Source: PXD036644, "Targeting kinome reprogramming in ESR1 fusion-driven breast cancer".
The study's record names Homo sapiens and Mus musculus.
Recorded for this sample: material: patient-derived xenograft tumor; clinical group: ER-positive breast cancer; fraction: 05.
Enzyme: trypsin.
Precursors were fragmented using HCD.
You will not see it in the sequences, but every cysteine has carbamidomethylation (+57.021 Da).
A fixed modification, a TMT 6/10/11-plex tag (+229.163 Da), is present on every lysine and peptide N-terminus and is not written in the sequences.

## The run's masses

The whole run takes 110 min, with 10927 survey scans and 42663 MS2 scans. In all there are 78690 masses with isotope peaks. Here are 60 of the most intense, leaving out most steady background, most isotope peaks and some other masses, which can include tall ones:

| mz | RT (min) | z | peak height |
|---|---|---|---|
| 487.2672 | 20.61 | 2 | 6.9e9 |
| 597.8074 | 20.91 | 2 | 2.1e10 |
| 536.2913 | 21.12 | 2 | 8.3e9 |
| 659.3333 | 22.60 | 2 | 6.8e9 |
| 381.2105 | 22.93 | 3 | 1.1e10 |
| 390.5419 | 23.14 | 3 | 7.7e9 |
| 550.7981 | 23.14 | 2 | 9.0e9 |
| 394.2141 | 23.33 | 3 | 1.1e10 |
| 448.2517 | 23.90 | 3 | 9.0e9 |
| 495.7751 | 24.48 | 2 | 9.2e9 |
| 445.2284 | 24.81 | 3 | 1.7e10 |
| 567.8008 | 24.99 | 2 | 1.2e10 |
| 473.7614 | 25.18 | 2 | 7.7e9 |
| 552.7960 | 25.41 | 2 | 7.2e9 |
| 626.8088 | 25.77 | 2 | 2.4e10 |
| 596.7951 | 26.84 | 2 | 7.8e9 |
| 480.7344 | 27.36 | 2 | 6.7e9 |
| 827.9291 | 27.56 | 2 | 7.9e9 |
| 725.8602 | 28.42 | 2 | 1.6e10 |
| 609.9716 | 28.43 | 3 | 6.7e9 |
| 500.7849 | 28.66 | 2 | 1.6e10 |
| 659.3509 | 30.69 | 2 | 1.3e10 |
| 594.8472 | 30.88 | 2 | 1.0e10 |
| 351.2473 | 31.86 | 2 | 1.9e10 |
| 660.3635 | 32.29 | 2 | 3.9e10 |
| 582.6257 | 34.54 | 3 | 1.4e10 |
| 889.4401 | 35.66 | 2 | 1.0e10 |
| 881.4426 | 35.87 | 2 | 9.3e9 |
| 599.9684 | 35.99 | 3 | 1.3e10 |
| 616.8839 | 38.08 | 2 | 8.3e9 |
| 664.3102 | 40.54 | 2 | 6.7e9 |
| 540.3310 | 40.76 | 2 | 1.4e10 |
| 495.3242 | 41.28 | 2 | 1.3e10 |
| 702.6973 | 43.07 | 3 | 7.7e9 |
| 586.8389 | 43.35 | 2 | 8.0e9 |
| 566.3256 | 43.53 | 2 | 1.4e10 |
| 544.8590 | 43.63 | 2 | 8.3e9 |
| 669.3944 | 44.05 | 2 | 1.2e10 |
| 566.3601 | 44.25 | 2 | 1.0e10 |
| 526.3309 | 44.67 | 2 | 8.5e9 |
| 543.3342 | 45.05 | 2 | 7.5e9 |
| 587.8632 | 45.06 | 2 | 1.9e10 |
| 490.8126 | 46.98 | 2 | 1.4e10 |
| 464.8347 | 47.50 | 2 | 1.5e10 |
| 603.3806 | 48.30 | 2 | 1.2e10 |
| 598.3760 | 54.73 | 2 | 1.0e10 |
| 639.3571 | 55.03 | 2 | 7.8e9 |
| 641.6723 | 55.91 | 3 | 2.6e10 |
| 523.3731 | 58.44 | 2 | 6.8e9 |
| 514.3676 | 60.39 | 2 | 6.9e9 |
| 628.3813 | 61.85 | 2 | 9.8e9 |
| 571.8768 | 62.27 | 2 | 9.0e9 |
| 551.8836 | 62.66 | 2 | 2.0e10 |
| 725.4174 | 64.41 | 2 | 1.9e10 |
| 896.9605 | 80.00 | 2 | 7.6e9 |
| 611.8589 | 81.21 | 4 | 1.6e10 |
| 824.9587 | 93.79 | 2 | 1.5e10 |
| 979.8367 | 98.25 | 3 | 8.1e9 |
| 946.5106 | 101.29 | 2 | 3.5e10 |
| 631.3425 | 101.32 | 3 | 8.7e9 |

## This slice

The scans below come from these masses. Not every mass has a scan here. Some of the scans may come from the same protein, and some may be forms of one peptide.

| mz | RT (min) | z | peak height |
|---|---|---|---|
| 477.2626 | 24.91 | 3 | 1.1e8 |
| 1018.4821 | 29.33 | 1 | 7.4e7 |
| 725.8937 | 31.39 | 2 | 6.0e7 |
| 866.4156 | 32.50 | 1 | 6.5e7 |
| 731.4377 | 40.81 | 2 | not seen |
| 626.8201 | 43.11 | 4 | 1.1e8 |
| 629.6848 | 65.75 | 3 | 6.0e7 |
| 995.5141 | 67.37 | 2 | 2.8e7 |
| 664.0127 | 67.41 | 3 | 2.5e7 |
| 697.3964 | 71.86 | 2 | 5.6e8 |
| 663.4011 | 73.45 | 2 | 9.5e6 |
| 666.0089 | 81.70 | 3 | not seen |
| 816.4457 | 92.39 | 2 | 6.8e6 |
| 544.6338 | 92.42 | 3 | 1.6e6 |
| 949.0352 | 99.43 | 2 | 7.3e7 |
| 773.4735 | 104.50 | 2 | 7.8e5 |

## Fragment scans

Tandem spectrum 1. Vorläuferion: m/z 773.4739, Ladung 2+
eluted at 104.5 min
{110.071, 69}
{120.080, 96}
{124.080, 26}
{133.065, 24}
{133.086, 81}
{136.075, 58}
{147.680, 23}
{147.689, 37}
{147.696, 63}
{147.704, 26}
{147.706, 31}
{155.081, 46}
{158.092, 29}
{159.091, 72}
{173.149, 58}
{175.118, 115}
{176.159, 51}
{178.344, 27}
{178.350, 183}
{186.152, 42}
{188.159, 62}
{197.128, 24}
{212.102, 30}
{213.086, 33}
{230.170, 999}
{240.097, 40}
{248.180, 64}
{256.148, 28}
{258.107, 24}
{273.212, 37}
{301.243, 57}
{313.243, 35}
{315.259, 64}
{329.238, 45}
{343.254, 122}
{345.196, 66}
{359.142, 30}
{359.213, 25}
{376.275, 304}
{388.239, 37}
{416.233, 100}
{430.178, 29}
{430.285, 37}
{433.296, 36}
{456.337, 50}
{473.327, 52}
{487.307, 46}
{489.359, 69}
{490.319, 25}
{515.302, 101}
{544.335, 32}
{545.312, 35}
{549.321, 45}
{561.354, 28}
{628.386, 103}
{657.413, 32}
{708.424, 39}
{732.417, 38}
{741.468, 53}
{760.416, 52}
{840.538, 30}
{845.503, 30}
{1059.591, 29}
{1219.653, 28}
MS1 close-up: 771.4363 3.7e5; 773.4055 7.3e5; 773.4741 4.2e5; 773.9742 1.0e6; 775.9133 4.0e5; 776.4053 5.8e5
Peak labels: none made
Suggested sequence: not identified

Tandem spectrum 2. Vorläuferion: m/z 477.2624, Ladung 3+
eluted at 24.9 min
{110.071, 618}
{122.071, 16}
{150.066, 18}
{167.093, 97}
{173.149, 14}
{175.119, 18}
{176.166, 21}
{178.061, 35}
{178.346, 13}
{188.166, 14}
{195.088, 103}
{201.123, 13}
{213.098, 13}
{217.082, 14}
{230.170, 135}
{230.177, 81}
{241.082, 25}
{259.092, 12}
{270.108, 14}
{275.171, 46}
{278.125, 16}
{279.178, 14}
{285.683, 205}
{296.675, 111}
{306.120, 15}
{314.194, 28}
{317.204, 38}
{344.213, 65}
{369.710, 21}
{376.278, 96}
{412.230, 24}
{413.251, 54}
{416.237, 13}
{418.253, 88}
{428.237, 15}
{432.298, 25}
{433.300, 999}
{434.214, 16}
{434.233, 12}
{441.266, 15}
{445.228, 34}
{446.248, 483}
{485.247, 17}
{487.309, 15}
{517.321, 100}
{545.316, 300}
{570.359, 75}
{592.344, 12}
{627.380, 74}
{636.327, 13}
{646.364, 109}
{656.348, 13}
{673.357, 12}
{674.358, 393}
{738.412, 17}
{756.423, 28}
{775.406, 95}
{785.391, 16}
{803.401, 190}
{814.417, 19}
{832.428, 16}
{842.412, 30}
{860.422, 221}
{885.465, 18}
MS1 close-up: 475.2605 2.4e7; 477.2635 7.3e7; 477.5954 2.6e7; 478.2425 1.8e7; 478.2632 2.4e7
Peak labels: 376.278 = y1, 433.300 = y2, 570.359 = y3, 285.683 = y3²⁺, 627.380 = y4, 314.194 = y4²⁺, 756.423 = y5, 885.465 = y6, 317.204 = b1, 446.248 = b2, 545.316 = b3, 674.358 = b4, 803.401 = b5, 860.422 = b6, 738.412 = y5-H2O, 369.710 = y5-H2O²⁺, 434.233 = y6-H2O²⁺, 428.237 = b2-H2O, 656.348 = b4-H2O, 785.391 = b5-H2O, 842.412 = b6-H2O, 418.253 = a2, 517.321 = a3, 646.364 = a4, 775.406 = a5, 832.428 = a6, 167.093 = GH-CO internal, 195.088 = GH internal, 241.082 = EE-H2O internal, 259.092 = EE internal, 110.071 = immonium H, 230.170 = intact tag
Suggested sequence: SEVEEGHGK (99%)
Source protein: Protein ITPRID2 (ITPRID2, P28290)

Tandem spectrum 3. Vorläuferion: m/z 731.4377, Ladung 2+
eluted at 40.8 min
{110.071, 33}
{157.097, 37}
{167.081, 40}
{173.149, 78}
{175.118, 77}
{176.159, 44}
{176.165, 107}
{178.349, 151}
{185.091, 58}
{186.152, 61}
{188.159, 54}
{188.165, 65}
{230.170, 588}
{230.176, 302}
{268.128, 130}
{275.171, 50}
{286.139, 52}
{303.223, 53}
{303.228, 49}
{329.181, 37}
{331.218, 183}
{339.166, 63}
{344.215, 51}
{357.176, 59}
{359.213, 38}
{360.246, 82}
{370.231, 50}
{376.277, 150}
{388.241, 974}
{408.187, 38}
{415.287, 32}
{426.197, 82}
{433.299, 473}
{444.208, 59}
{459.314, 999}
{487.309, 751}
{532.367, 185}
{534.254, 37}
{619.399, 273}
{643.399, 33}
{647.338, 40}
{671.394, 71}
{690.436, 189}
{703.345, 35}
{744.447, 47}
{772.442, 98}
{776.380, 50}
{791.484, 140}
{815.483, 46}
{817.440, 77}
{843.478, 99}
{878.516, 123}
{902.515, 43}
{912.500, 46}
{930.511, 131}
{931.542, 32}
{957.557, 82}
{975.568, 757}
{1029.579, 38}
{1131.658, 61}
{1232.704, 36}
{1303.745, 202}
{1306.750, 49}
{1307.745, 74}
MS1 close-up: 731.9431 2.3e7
Peak labels: 376.277 = y1, 433.299 = y2, 532.367 = y3, 619.399 = y4, 690.436 = y5, 791.484 = y6, 878.516 = y7, 975.568 = y8, 1131.658 = y10, 331.218 = b1, 388.241 = b2, 487.309 = b3, 671.394 = b5, 772.442 = b6, 843.478 = b7, 930.511 = b8, 1029.579 = b9, 415.287 = y2-H2O, 957.557 = y8-H2O, 370.231 = b2-H2O, 912.500 = b8-H2O, 303.223 = a1, 360.246 = a2, 459.314 = a3, 643.399 = a5, 744.447 = a6, 815.483 = a7, 902.515 = a8, 157.097 = GV internal, 167.081 = PS-H2O internal, 185.091 = PS internal, 268.128 = PST-H2O internal, 286.139 = PST internal, 357.176 = PSTA internal, 444.208 = PSTAS internal, 230.170 = intact tag
Suggested sequence: TGVPSTASVGK (99%)
Source protein: Protein ITPRID2 (ITPRID2, P28290)

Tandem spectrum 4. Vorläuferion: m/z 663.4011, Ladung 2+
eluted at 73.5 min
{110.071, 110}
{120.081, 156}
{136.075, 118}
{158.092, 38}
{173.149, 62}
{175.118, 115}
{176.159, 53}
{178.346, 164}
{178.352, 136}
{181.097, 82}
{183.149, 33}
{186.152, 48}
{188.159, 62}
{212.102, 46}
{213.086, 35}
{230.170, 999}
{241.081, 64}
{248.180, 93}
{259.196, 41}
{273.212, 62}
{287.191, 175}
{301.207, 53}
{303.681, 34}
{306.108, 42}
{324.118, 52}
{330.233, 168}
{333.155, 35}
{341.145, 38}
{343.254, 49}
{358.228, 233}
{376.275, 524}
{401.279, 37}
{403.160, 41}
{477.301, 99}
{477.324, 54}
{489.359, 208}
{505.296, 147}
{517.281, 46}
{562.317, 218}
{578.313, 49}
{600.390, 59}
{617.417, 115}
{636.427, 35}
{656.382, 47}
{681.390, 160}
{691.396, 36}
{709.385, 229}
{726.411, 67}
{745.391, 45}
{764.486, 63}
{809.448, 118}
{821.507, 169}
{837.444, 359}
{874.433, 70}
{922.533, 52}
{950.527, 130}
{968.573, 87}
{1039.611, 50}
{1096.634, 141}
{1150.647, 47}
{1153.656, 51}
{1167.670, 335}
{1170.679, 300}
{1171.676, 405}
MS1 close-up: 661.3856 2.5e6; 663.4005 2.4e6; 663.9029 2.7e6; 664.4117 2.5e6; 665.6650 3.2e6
Peak labels: 376.275 = y1, 489.359 = y2, 617.417 = y3, 764.486 = y4, 821.507 = y5, 968.573 = y6, 1039.611 = y7, 287.191 = b1, 358.228 = b2, 505.296 = b3, 562.317 = b4, 709.385 = b5, 837.444 = b6, 950.527 = b7, 600.390 = y3-NH3, 259.196 = a1, 330.233 = a2, 477.301 = a3, 681.390 = a5, 809.448 = a6, 922.533 = a7, 333.155 = GFQ internal, 120.081 = immonium F, 230.170 = intact tag
Suggested sequence: GAFGFQLK (99%)
Source protein: 3'(2'),5'-bisphosphate nucleotidase 1 (BPNT1, O95861)

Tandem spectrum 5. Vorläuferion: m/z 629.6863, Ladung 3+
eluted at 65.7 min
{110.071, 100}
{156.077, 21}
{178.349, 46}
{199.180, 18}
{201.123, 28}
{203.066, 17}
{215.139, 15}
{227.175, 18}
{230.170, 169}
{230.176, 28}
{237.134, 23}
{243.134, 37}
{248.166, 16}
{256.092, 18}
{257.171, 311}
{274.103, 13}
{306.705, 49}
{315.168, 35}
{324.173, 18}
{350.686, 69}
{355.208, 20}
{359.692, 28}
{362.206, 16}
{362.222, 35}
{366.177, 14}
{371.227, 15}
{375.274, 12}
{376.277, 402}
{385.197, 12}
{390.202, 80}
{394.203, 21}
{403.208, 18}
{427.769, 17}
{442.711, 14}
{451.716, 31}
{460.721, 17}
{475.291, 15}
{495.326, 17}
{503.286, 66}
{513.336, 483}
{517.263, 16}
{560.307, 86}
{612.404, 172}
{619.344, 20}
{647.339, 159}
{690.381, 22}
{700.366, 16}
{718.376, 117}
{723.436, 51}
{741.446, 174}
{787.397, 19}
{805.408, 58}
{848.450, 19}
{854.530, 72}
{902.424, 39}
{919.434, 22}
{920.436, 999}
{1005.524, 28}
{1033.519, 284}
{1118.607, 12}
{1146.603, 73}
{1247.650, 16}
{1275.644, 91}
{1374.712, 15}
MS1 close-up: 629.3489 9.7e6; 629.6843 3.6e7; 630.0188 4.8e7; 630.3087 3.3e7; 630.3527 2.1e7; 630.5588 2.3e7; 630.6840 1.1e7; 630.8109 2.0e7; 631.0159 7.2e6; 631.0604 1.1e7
Peak labels: 376.277 = y1, 513.336 = y2, 257.171 = y2²⁺, 612.404 = y3, 306.705 = y3²⁺, 741.446 = y4, 371.227 = y4²⁺, 854.530 = y5, 427.769 = y5²⁺, 390.202 = b1, 503.286 = b2, 560.307 = b3, 647.339 = b4, 718.376 = b5, 805.408 = b6, 920.436 = b7, 1033.519 = b8, 1146.603 = b9, 1275.644 = b10, 1374.712 = b11, 495.326 = y2-H2O, 723.436 = y4-H2O, 362.222 = y4-H2O²⁺, 700.366 = b5-H2O, 787.397 = b6-H2O, 902.424 = b7-H2O, 362.206 = a1, 475.291 = a2, 619.344 = a4, 690.381 = a5, 1005.524 = a8, 1118.607 = a9, 1247.650 = a10, 199.180 = LL-CO internal, 203.066 = SD internal, 215.139 = LE-CO internal, 227.175 = LL internal, 237.134 = VH internal, 243.134 = LE internal, 256.092 = ASD-H2O internal, 274.103 = ASD internal, 366.177 = EVH internal, 110.071 = immonium H, 230.170 = intact tag
Suggested sequence: CLGSASDLLEVHK (99%)
Source protein: Serine/threonine-protein kinase TAO3 (TAOK3, Q9H2K8) (or a close relative)

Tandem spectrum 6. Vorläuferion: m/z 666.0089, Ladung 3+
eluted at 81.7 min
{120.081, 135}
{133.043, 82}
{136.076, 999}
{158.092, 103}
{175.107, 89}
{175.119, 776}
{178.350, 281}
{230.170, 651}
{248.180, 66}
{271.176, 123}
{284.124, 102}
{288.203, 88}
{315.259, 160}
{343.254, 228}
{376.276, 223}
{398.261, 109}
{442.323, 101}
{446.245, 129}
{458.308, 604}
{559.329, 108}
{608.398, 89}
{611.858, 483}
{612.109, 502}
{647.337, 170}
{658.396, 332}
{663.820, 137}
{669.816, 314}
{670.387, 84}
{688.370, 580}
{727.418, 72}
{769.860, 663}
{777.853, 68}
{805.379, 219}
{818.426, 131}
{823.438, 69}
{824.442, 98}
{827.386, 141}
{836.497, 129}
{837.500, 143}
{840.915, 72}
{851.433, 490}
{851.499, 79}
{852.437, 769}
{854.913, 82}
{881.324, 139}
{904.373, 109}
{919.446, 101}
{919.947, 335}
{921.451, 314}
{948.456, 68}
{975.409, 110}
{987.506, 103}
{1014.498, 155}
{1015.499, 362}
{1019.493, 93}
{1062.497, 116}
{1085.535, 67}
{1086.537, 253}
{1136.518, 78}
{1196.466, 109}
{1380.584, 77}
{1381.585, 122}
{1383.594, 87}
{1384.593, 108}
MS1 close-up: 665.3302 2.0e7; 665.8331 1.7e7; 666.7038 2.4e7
Peak labels: none made
Suggested sequence: unassigned

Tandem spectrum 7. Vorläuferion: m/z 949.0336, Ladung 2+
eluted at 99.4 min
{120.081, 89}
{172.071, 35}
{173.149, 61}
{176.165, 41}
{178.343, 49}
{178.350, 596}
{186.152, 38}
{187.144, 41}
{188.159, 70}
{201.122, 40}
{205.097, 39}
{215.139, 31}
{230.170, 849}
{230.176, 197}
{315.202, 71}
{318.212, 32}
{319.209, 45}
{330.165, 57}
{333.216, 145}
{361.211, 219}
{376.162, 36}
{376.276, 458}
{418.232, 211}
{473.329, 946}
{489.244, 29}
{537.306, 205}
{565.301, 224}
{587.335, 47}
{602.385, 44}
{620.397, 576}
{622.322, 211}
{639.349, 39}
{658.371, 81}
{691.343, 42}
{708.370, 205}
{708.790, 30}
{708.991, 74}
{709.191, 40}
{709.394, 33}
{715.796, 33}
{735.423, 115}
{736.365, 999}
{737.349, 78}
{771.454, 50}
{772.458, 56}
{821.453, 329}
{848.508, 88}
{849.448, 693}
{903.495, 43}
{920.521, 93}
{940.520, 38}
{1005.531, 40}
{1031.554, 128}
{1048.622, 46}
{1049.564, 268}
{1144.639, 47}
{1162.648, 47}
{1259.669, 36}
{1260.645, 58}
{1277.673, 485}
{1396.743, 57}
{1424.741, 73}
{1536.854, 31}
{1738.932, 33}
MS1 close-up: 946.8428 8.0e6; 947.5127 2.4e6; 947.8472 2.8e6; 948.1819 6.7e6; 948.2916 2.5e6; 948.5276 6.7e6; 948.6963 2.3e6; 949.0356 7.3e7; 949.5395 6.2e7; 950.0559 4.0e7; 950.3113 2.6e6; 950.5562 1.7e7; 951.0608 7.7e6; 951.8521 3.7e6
Peak labels: 376.276 = y1, 473.329 = y2, 620.397 = y3, 735.423 = y4, 848.508 = y5, 1048.622 = y7, 1536.854 = y12, 361.211 = b1, 418.232 = b2, 565.301 = b3, 622.322 = b4, 736.365 = b5, 849.448 = b6, 1049.564 = b8, 1162.648 = b9, 1277.673 = b10, 1424.741 = b11, 602.385 = y3-H2O, 658.371 = y10-NH3²⁺, 1031.554 = b8-H2O, 1144.639 = b9-H2O, 1259.669 = b10-H2O, 1260.645 = b10-NH3, 333.216 = a1, 537.306 = a3, 708.370 = a5, 821.453 = a6, 1396.743 = a11, 940.520 = precursor-NH3²⁺, 172.071 = GN internal, 187.144 = TL-CO internal, 201.122 = VT internal, 205.097 = GF internal, 215.139 = TL internal, 330.165 = TLD internal, 376.162 = GFGN internal, 120.081 = immonium F, 230.170 = intact tag
Suggested sequence: MGFGNLVTLDFPK (99%)
Source protein: Serine/threonine-protein kinase TAO3 (TAOK3, Q9H2K8)

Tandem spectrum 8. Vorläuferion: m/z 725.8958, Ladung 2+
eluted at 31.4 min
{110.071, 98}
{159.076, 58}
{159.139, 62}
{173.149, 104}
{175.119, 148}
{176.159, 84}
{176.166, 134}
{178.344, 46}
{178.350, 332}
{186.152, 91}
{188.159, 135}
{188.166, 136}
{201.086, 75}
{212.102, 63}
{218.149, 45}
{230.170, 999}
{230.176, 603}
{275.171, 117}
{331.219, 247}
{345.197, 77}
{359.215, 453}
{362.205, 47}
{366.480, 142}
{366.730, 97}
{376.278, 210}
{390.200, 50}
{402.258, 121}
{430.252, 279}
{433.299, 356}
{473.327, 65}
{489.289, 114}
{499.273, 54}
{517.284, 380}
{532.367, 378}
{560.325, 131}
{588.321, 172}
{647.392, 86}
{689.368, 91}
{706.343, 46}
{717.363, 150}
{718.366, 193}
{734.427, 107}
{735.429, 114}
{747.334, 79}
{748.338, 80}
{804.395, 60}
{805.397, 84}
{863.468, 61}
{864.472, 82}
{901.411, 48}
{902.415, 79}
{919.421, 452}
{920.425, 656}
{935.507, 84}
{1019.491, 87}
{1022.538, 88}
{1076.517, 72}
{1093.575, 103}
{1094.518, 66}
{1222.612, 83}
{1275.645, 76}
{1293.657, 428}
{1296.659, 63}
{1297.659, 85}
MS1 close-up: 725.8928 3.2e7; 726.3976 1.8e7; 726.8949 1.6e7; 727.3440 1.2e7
Peak labels: 376.278 = y1, 433.299 = y2, 532.367 = y3, 647.392 = y4, 734.427 = y5, 863.468 = y6, 359.215 = b1, 430.252 = b2, 517.284 = b3, 588.321 = b4, 717.363 = b5, 804.395 = b6, 919.421 = b7, 499.273 = b3-H2O, 901.411 = b7-H2O, 331.219 = a1, 402.258 = a2, 489.289 = a3, 560.325 = a4, 689.368 = a5, 230.170 = intact tag
Suggested sequence: EASAESDVGK (90%)
Source protein: Protein ITPRID2 (ITPRID2, P28290)

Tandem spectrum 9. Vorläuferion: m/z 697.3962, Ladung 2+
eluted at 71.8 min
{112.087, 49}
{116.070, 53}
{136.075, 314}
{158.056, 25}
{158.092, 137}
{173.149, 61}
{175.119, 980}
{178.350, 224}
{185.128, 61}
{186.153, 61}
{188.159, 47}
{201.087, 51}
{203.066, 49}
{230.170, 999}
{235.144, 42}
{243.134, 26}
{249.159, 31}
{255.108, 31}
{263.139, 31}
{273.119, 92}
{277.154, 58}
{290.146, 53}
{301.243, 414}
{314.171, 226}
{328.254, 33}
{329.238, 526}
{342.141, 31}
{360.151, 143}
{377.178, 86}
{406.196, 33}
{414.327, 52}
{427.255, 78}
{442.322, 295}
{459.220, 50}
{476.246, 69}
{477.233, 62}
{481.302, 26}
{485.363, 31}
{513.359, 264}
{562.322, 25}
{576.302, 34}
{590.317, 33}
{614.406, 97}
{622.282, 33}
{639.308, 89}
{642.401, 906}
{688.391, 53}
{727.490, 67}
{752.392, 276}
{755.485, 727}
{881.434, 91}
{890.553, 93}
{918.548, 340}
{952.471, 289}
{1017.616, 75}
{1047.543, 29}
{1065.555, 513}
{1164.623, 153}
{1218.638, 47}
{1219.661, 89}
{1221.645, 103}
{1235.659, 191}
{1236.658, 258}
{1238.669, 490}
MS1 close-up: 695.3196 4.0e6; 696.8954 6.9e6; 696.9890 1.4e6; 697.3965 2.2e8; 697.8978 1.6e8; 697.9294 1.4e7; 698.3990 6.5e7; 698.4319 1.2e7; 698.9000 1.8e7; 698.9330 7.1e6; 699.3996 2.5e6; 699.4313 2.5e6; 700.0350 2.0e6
Peak labels: 175.119 = y1, 290.146 = y2, 377.178 = y3, 476.246 = y4, 639.308 = y5, 752.392 = y6, 881.434 = y7, 952.471 = y8, 1065.555 = y9, 329.238 = b1, 442.322 = b2, 513.359 = b3, 642.401 = b4, 755.485 = b5, 918.548 = b6, 1017.616 = b7, 158.092 = y1-NH3, 273.119 = y2-NH3, 360.151 = y3-NH3, 459.220 = y4-NH3, 622.282 = y5-NH3, 1047.543 = y9-H2O, 301.243 = a1, 414.327 = a2, 485.363 = a3, 614.406 = a4, 727.490 = a5, 890.553 = a6, 688.391 = precursor-H2O²⁺, 185.128 = LA internal, 201.087 = AE internal, 203.066 = SD internal, 235.144 = YV-CO internal, 243.134 = EL internal, 249.159 = LY-CO internal, 263.139 = YV internal, 277.154 = LY internal, 314.171 = LAE internal, 406.196 = ELY internal, 427.255 = LAEL internal, 477.233 = AELY internal, 112.087 = immonium R-NH3, 136.075 = immonium Y, 230.170 = intact tag
Suggested sequence: VLAELYVSDR (99%)
Source protein: Asparagine--tRNA ligase, cytoplasmic (Nars1, Q8BP47, Mus musculus)

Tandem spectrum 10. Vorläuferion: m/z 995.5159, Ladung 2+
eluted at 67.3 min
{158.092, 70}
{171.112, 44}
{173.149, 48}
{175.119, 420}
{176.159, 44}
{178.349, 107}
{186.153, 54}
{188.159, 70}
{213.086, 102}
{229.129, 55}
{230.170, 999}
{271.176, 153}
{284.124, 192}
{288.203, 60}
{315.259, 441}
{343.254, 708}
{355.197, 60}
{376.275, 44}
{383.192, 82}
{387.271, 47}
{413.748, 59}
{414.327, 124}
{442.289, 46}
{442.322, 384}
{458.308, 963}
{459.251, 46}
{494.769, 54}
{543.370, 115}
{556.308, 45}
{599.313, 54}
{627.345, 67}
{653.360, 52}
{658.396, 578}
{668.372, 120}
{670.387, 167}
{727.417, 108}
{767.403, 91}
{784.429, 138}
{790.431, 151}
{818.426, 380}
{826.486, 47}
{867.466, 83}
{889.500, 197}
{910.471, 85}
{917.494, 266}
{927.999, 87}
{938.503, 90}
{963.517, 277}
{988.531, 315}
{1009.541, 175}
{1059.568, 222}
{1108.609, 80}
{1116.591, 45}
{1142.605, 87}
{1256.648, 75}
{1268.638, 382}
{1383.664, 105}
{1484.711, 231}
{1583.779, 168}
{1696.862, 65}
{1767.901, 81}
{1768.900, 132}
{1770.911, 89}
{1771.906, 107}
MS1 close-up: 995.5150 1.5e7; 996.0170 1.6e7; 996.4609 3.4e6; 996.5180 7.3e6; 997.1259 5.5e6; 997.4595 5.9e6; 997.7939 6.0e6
Peak labels: 175.119 = y1, 288.203 = y2, 387.271 = y3, 458.308 = y4, 670.387 = y6, 784.429 = y7, 343.254 = b1, 442.322 = b2, 543.370 = b3, 658.396 = b4, 818.426 = b5, 917.494 = b6, 988.531 = b7, 1059.568 = b8, 158.092 = y1-NH3, 271.176 = y2-NH3, 556.308 = y5-NH3, 653.360 = y6-NH3, 767.403 = y7-NH3, 867.466 = y8-CH4SO, 938.503 = y9-CH4SO, 1009.541 = y10-CH4SO, 1108.609 = y11-CH4SO, 1268.638 = y12-CH4SO, 1383.664 = y13-CH4SO, 1484.711 = y14-CH4SO, 1583.779 = y15-CH4SO, 1142.605 = b9-CH4SO, 1256.648 = b10-CH4SO, 315.259 = a1, 414.327 = a2, 790.431 = a5, 889.500 = a6, 963.517 = precursor-CH4SO²⁺, 171.112 = VA internal, 213.086 = PD internal, 284.124 = PDA internal, 383.192 = PDAV internal, 230.170 = intact tag
Suggested sequence: LVTDCVAAM(ox)NPDAVLR (99%)
Source protein: 3'(2'),5'-bisphosphate nucleotidase 1 (BPNT1, O95861)

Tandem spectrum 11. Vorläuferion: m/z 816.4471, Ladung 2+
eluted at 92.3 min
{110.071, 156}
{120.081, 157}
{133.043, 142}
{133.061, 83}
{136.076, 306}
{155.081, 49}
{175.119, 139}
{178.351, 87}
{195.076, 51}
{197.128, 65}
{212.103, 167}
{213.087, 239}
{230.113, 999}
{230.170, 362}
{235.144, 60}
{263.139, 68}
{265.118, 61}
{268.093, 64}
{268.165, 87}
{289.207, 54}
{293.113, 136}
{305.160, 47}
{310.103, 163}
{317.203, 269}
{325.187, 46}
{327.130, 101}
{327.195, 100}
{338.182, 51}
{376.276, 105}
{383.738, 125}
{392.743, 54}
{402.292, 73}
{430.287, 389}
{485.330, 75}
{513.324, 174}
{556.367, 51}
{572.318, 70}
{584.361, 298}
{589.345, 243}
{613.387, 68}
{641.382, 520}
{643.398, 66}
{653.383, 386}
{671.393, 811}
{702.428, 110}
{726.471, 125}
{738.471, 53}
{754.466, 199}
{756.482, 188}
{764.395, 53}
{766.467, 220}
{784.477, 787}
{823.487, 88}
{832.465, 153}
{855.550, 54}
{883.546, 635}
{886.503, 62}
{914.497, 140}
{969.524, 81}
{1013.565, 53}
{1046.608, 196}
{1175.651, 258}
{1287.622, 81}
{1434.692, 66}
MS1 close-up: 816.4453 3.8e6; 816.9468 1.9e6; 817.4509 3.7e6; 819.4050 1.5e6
Peak labels: 133.061 = y1, 230.113 = y2, 317.203 = b1, 513.324 = b3, 584.361 = b4, 671.393 = b5, 784.477 = b6, 883.546 = b7, 1046.608 = b8, 1175.651 = b9, 212.103 = y2-H2O, 213.087 = y2-NH3, 327.130 = y3-NH3, 653.383 = b5-H2O, 766.467 = b6-H2O, 289.207 = a1, 485.330 = a3, 556.367 = a4, 643.398 = a5, 756.482 = a6, 855.550 = a7, 197.128 = PV internal, 235.144 = VY-CO internal, 263.139 = VY internal, 265.118 = YE-CO internal, 268.165 = PVA internal, 293.113 = YE internal, 325.187 = LNP internal, 136.076 = immonium Y, 230.170 = intact tag
Suggested sequence: SPVASIVYELNPN (99%)
Source protein: Asparagine--tRNA ligase, cytoplasmic (Nars1, Q8BP47, Mus musculus)

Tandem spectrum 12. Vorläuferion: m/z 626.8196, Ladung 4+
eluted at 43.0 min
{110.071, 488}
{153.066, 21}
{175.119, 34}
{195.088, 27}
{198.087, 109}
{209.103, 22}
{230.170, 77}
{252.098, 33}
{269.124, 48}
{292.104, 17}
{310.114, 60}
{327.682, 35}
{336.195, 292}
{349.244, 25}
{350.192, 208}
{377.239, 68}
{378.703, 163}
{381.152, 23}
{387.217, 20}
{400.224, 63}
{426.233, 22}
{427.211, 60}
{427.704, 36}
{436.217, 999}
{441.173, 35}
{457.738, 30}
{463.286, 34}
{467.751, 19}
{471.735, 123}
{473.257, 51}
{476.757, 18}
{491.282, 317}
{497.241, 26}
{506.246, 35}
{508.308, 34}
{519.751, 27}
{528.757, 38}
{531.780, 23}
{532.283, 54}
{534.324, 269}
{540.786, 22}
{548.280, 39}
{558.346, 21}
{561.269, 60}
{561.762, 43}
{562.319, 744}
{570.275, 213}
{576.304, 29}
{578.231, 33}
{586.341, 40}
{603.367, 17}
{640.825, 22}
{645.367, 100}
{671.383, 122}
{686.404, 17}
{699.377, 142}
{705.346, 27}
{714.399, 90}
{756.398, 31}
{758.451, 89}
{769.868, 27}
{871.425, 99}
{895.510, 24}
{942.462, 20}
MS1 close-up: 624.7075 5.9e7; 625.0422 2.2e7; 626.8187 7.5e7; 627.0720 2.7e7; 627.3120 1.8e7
Peak labels: 175.119 = y1, 532.283 = y4, 645.367 = y5, 758.451 = y6, 895.510 = y7, 473.257 = b2, 586.341 = b3, 714.399 = b4, 426.233 = b5²⁺, 476.757 = b6²⁺, 540.786 = b7²⁺, 576.304 = b8²⁺, 640.825 = b9²⁺, 705.346 = b10²⁺, 769.868 = b11²⁺, 467.751 = b6-H2O²⁺, 531.780 = b7-H2O²⁺, 558.346 = a3, 686.404 = a4, 110.071 = immonium H, 230.170 = intact tag
Suggested sequence: ENLQHTQAEEEAHLLTQQR (99%)
Source protein: Serine/threonine-protein kinase TAO3 (TAOK3, Q9H2K8)

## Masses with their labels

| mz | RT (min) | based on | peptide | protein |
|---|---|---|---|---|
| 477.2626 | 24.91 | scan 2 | SEVEEGHGK | ITPRID2 |
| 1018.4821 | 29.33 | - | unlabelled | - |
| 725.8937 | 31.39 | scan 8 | EASAESDVGK | ITPRID2 |
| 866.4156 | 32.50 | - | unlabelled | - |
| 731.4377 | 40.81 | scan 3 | TGVPSTASVGK | ITPRID2 |
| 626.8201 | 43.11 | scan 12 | ENLQHTQAEEEAHLLTQQR | TAOK3 |
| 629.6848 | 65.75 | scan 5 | CLGSASDLLEVHK | TAOK3 (or a close relative) |
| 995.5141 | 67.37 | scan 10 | LVTDCVAAM(ox)NPDAVLR | BPNT1 |
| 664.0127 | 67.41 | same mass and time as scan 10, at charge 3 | LVTDCVAAM(ox)NPDAVLR | BPNT1 |
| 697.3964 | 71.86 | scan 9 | VLAELYVSDR | Nars1 |
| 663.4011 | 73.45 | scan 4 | GAFGFQLK | BPNT1 |
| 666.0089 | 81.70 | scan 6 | unlabelled | - |
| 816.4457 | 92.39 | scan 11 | SPVASIVYELNPN | Nars1 |
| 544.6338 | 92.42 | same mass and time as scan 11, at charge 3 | SPVASIVYELNPN | Nars1 |
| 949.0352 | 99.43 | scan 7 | MGFGNLVTLDFPK | TAOK3 |
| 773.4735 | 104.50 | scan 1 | unlabelled | - |

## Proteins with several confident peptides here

- Scans 2, 3 and 8: 3 peptides of Protein ITPRID2 (ITPRID2, P28290). These scans cover residues 639-648, 1127-1137 and 1192-1200 of its 1259 residues.
- Scans 4 and 10: 2 peptides of 3'(2'),5'-bisphosphate nucleotidase 1 (BPNT1, O95861). These scans cover residues 176-183 and 202-217 of its 308 residues.
- Scans 5, 7 and 12: 3 peptides of Serine/threonine-protein kinase TAO3 (TAOK3, Q9H2K8). These scans cover residues 104-116, 587-605 and 882-894 of its 898 residues. 1 of the peptides could also come from a close relative.
- Scans 9 and 11: 2 peptides of Asparagine--tRNA ligase, cytoplasmic (Nars1, Q8BP47, Mus musculus). These scans cover residues 13-22 and 379-391 of its 559 residues.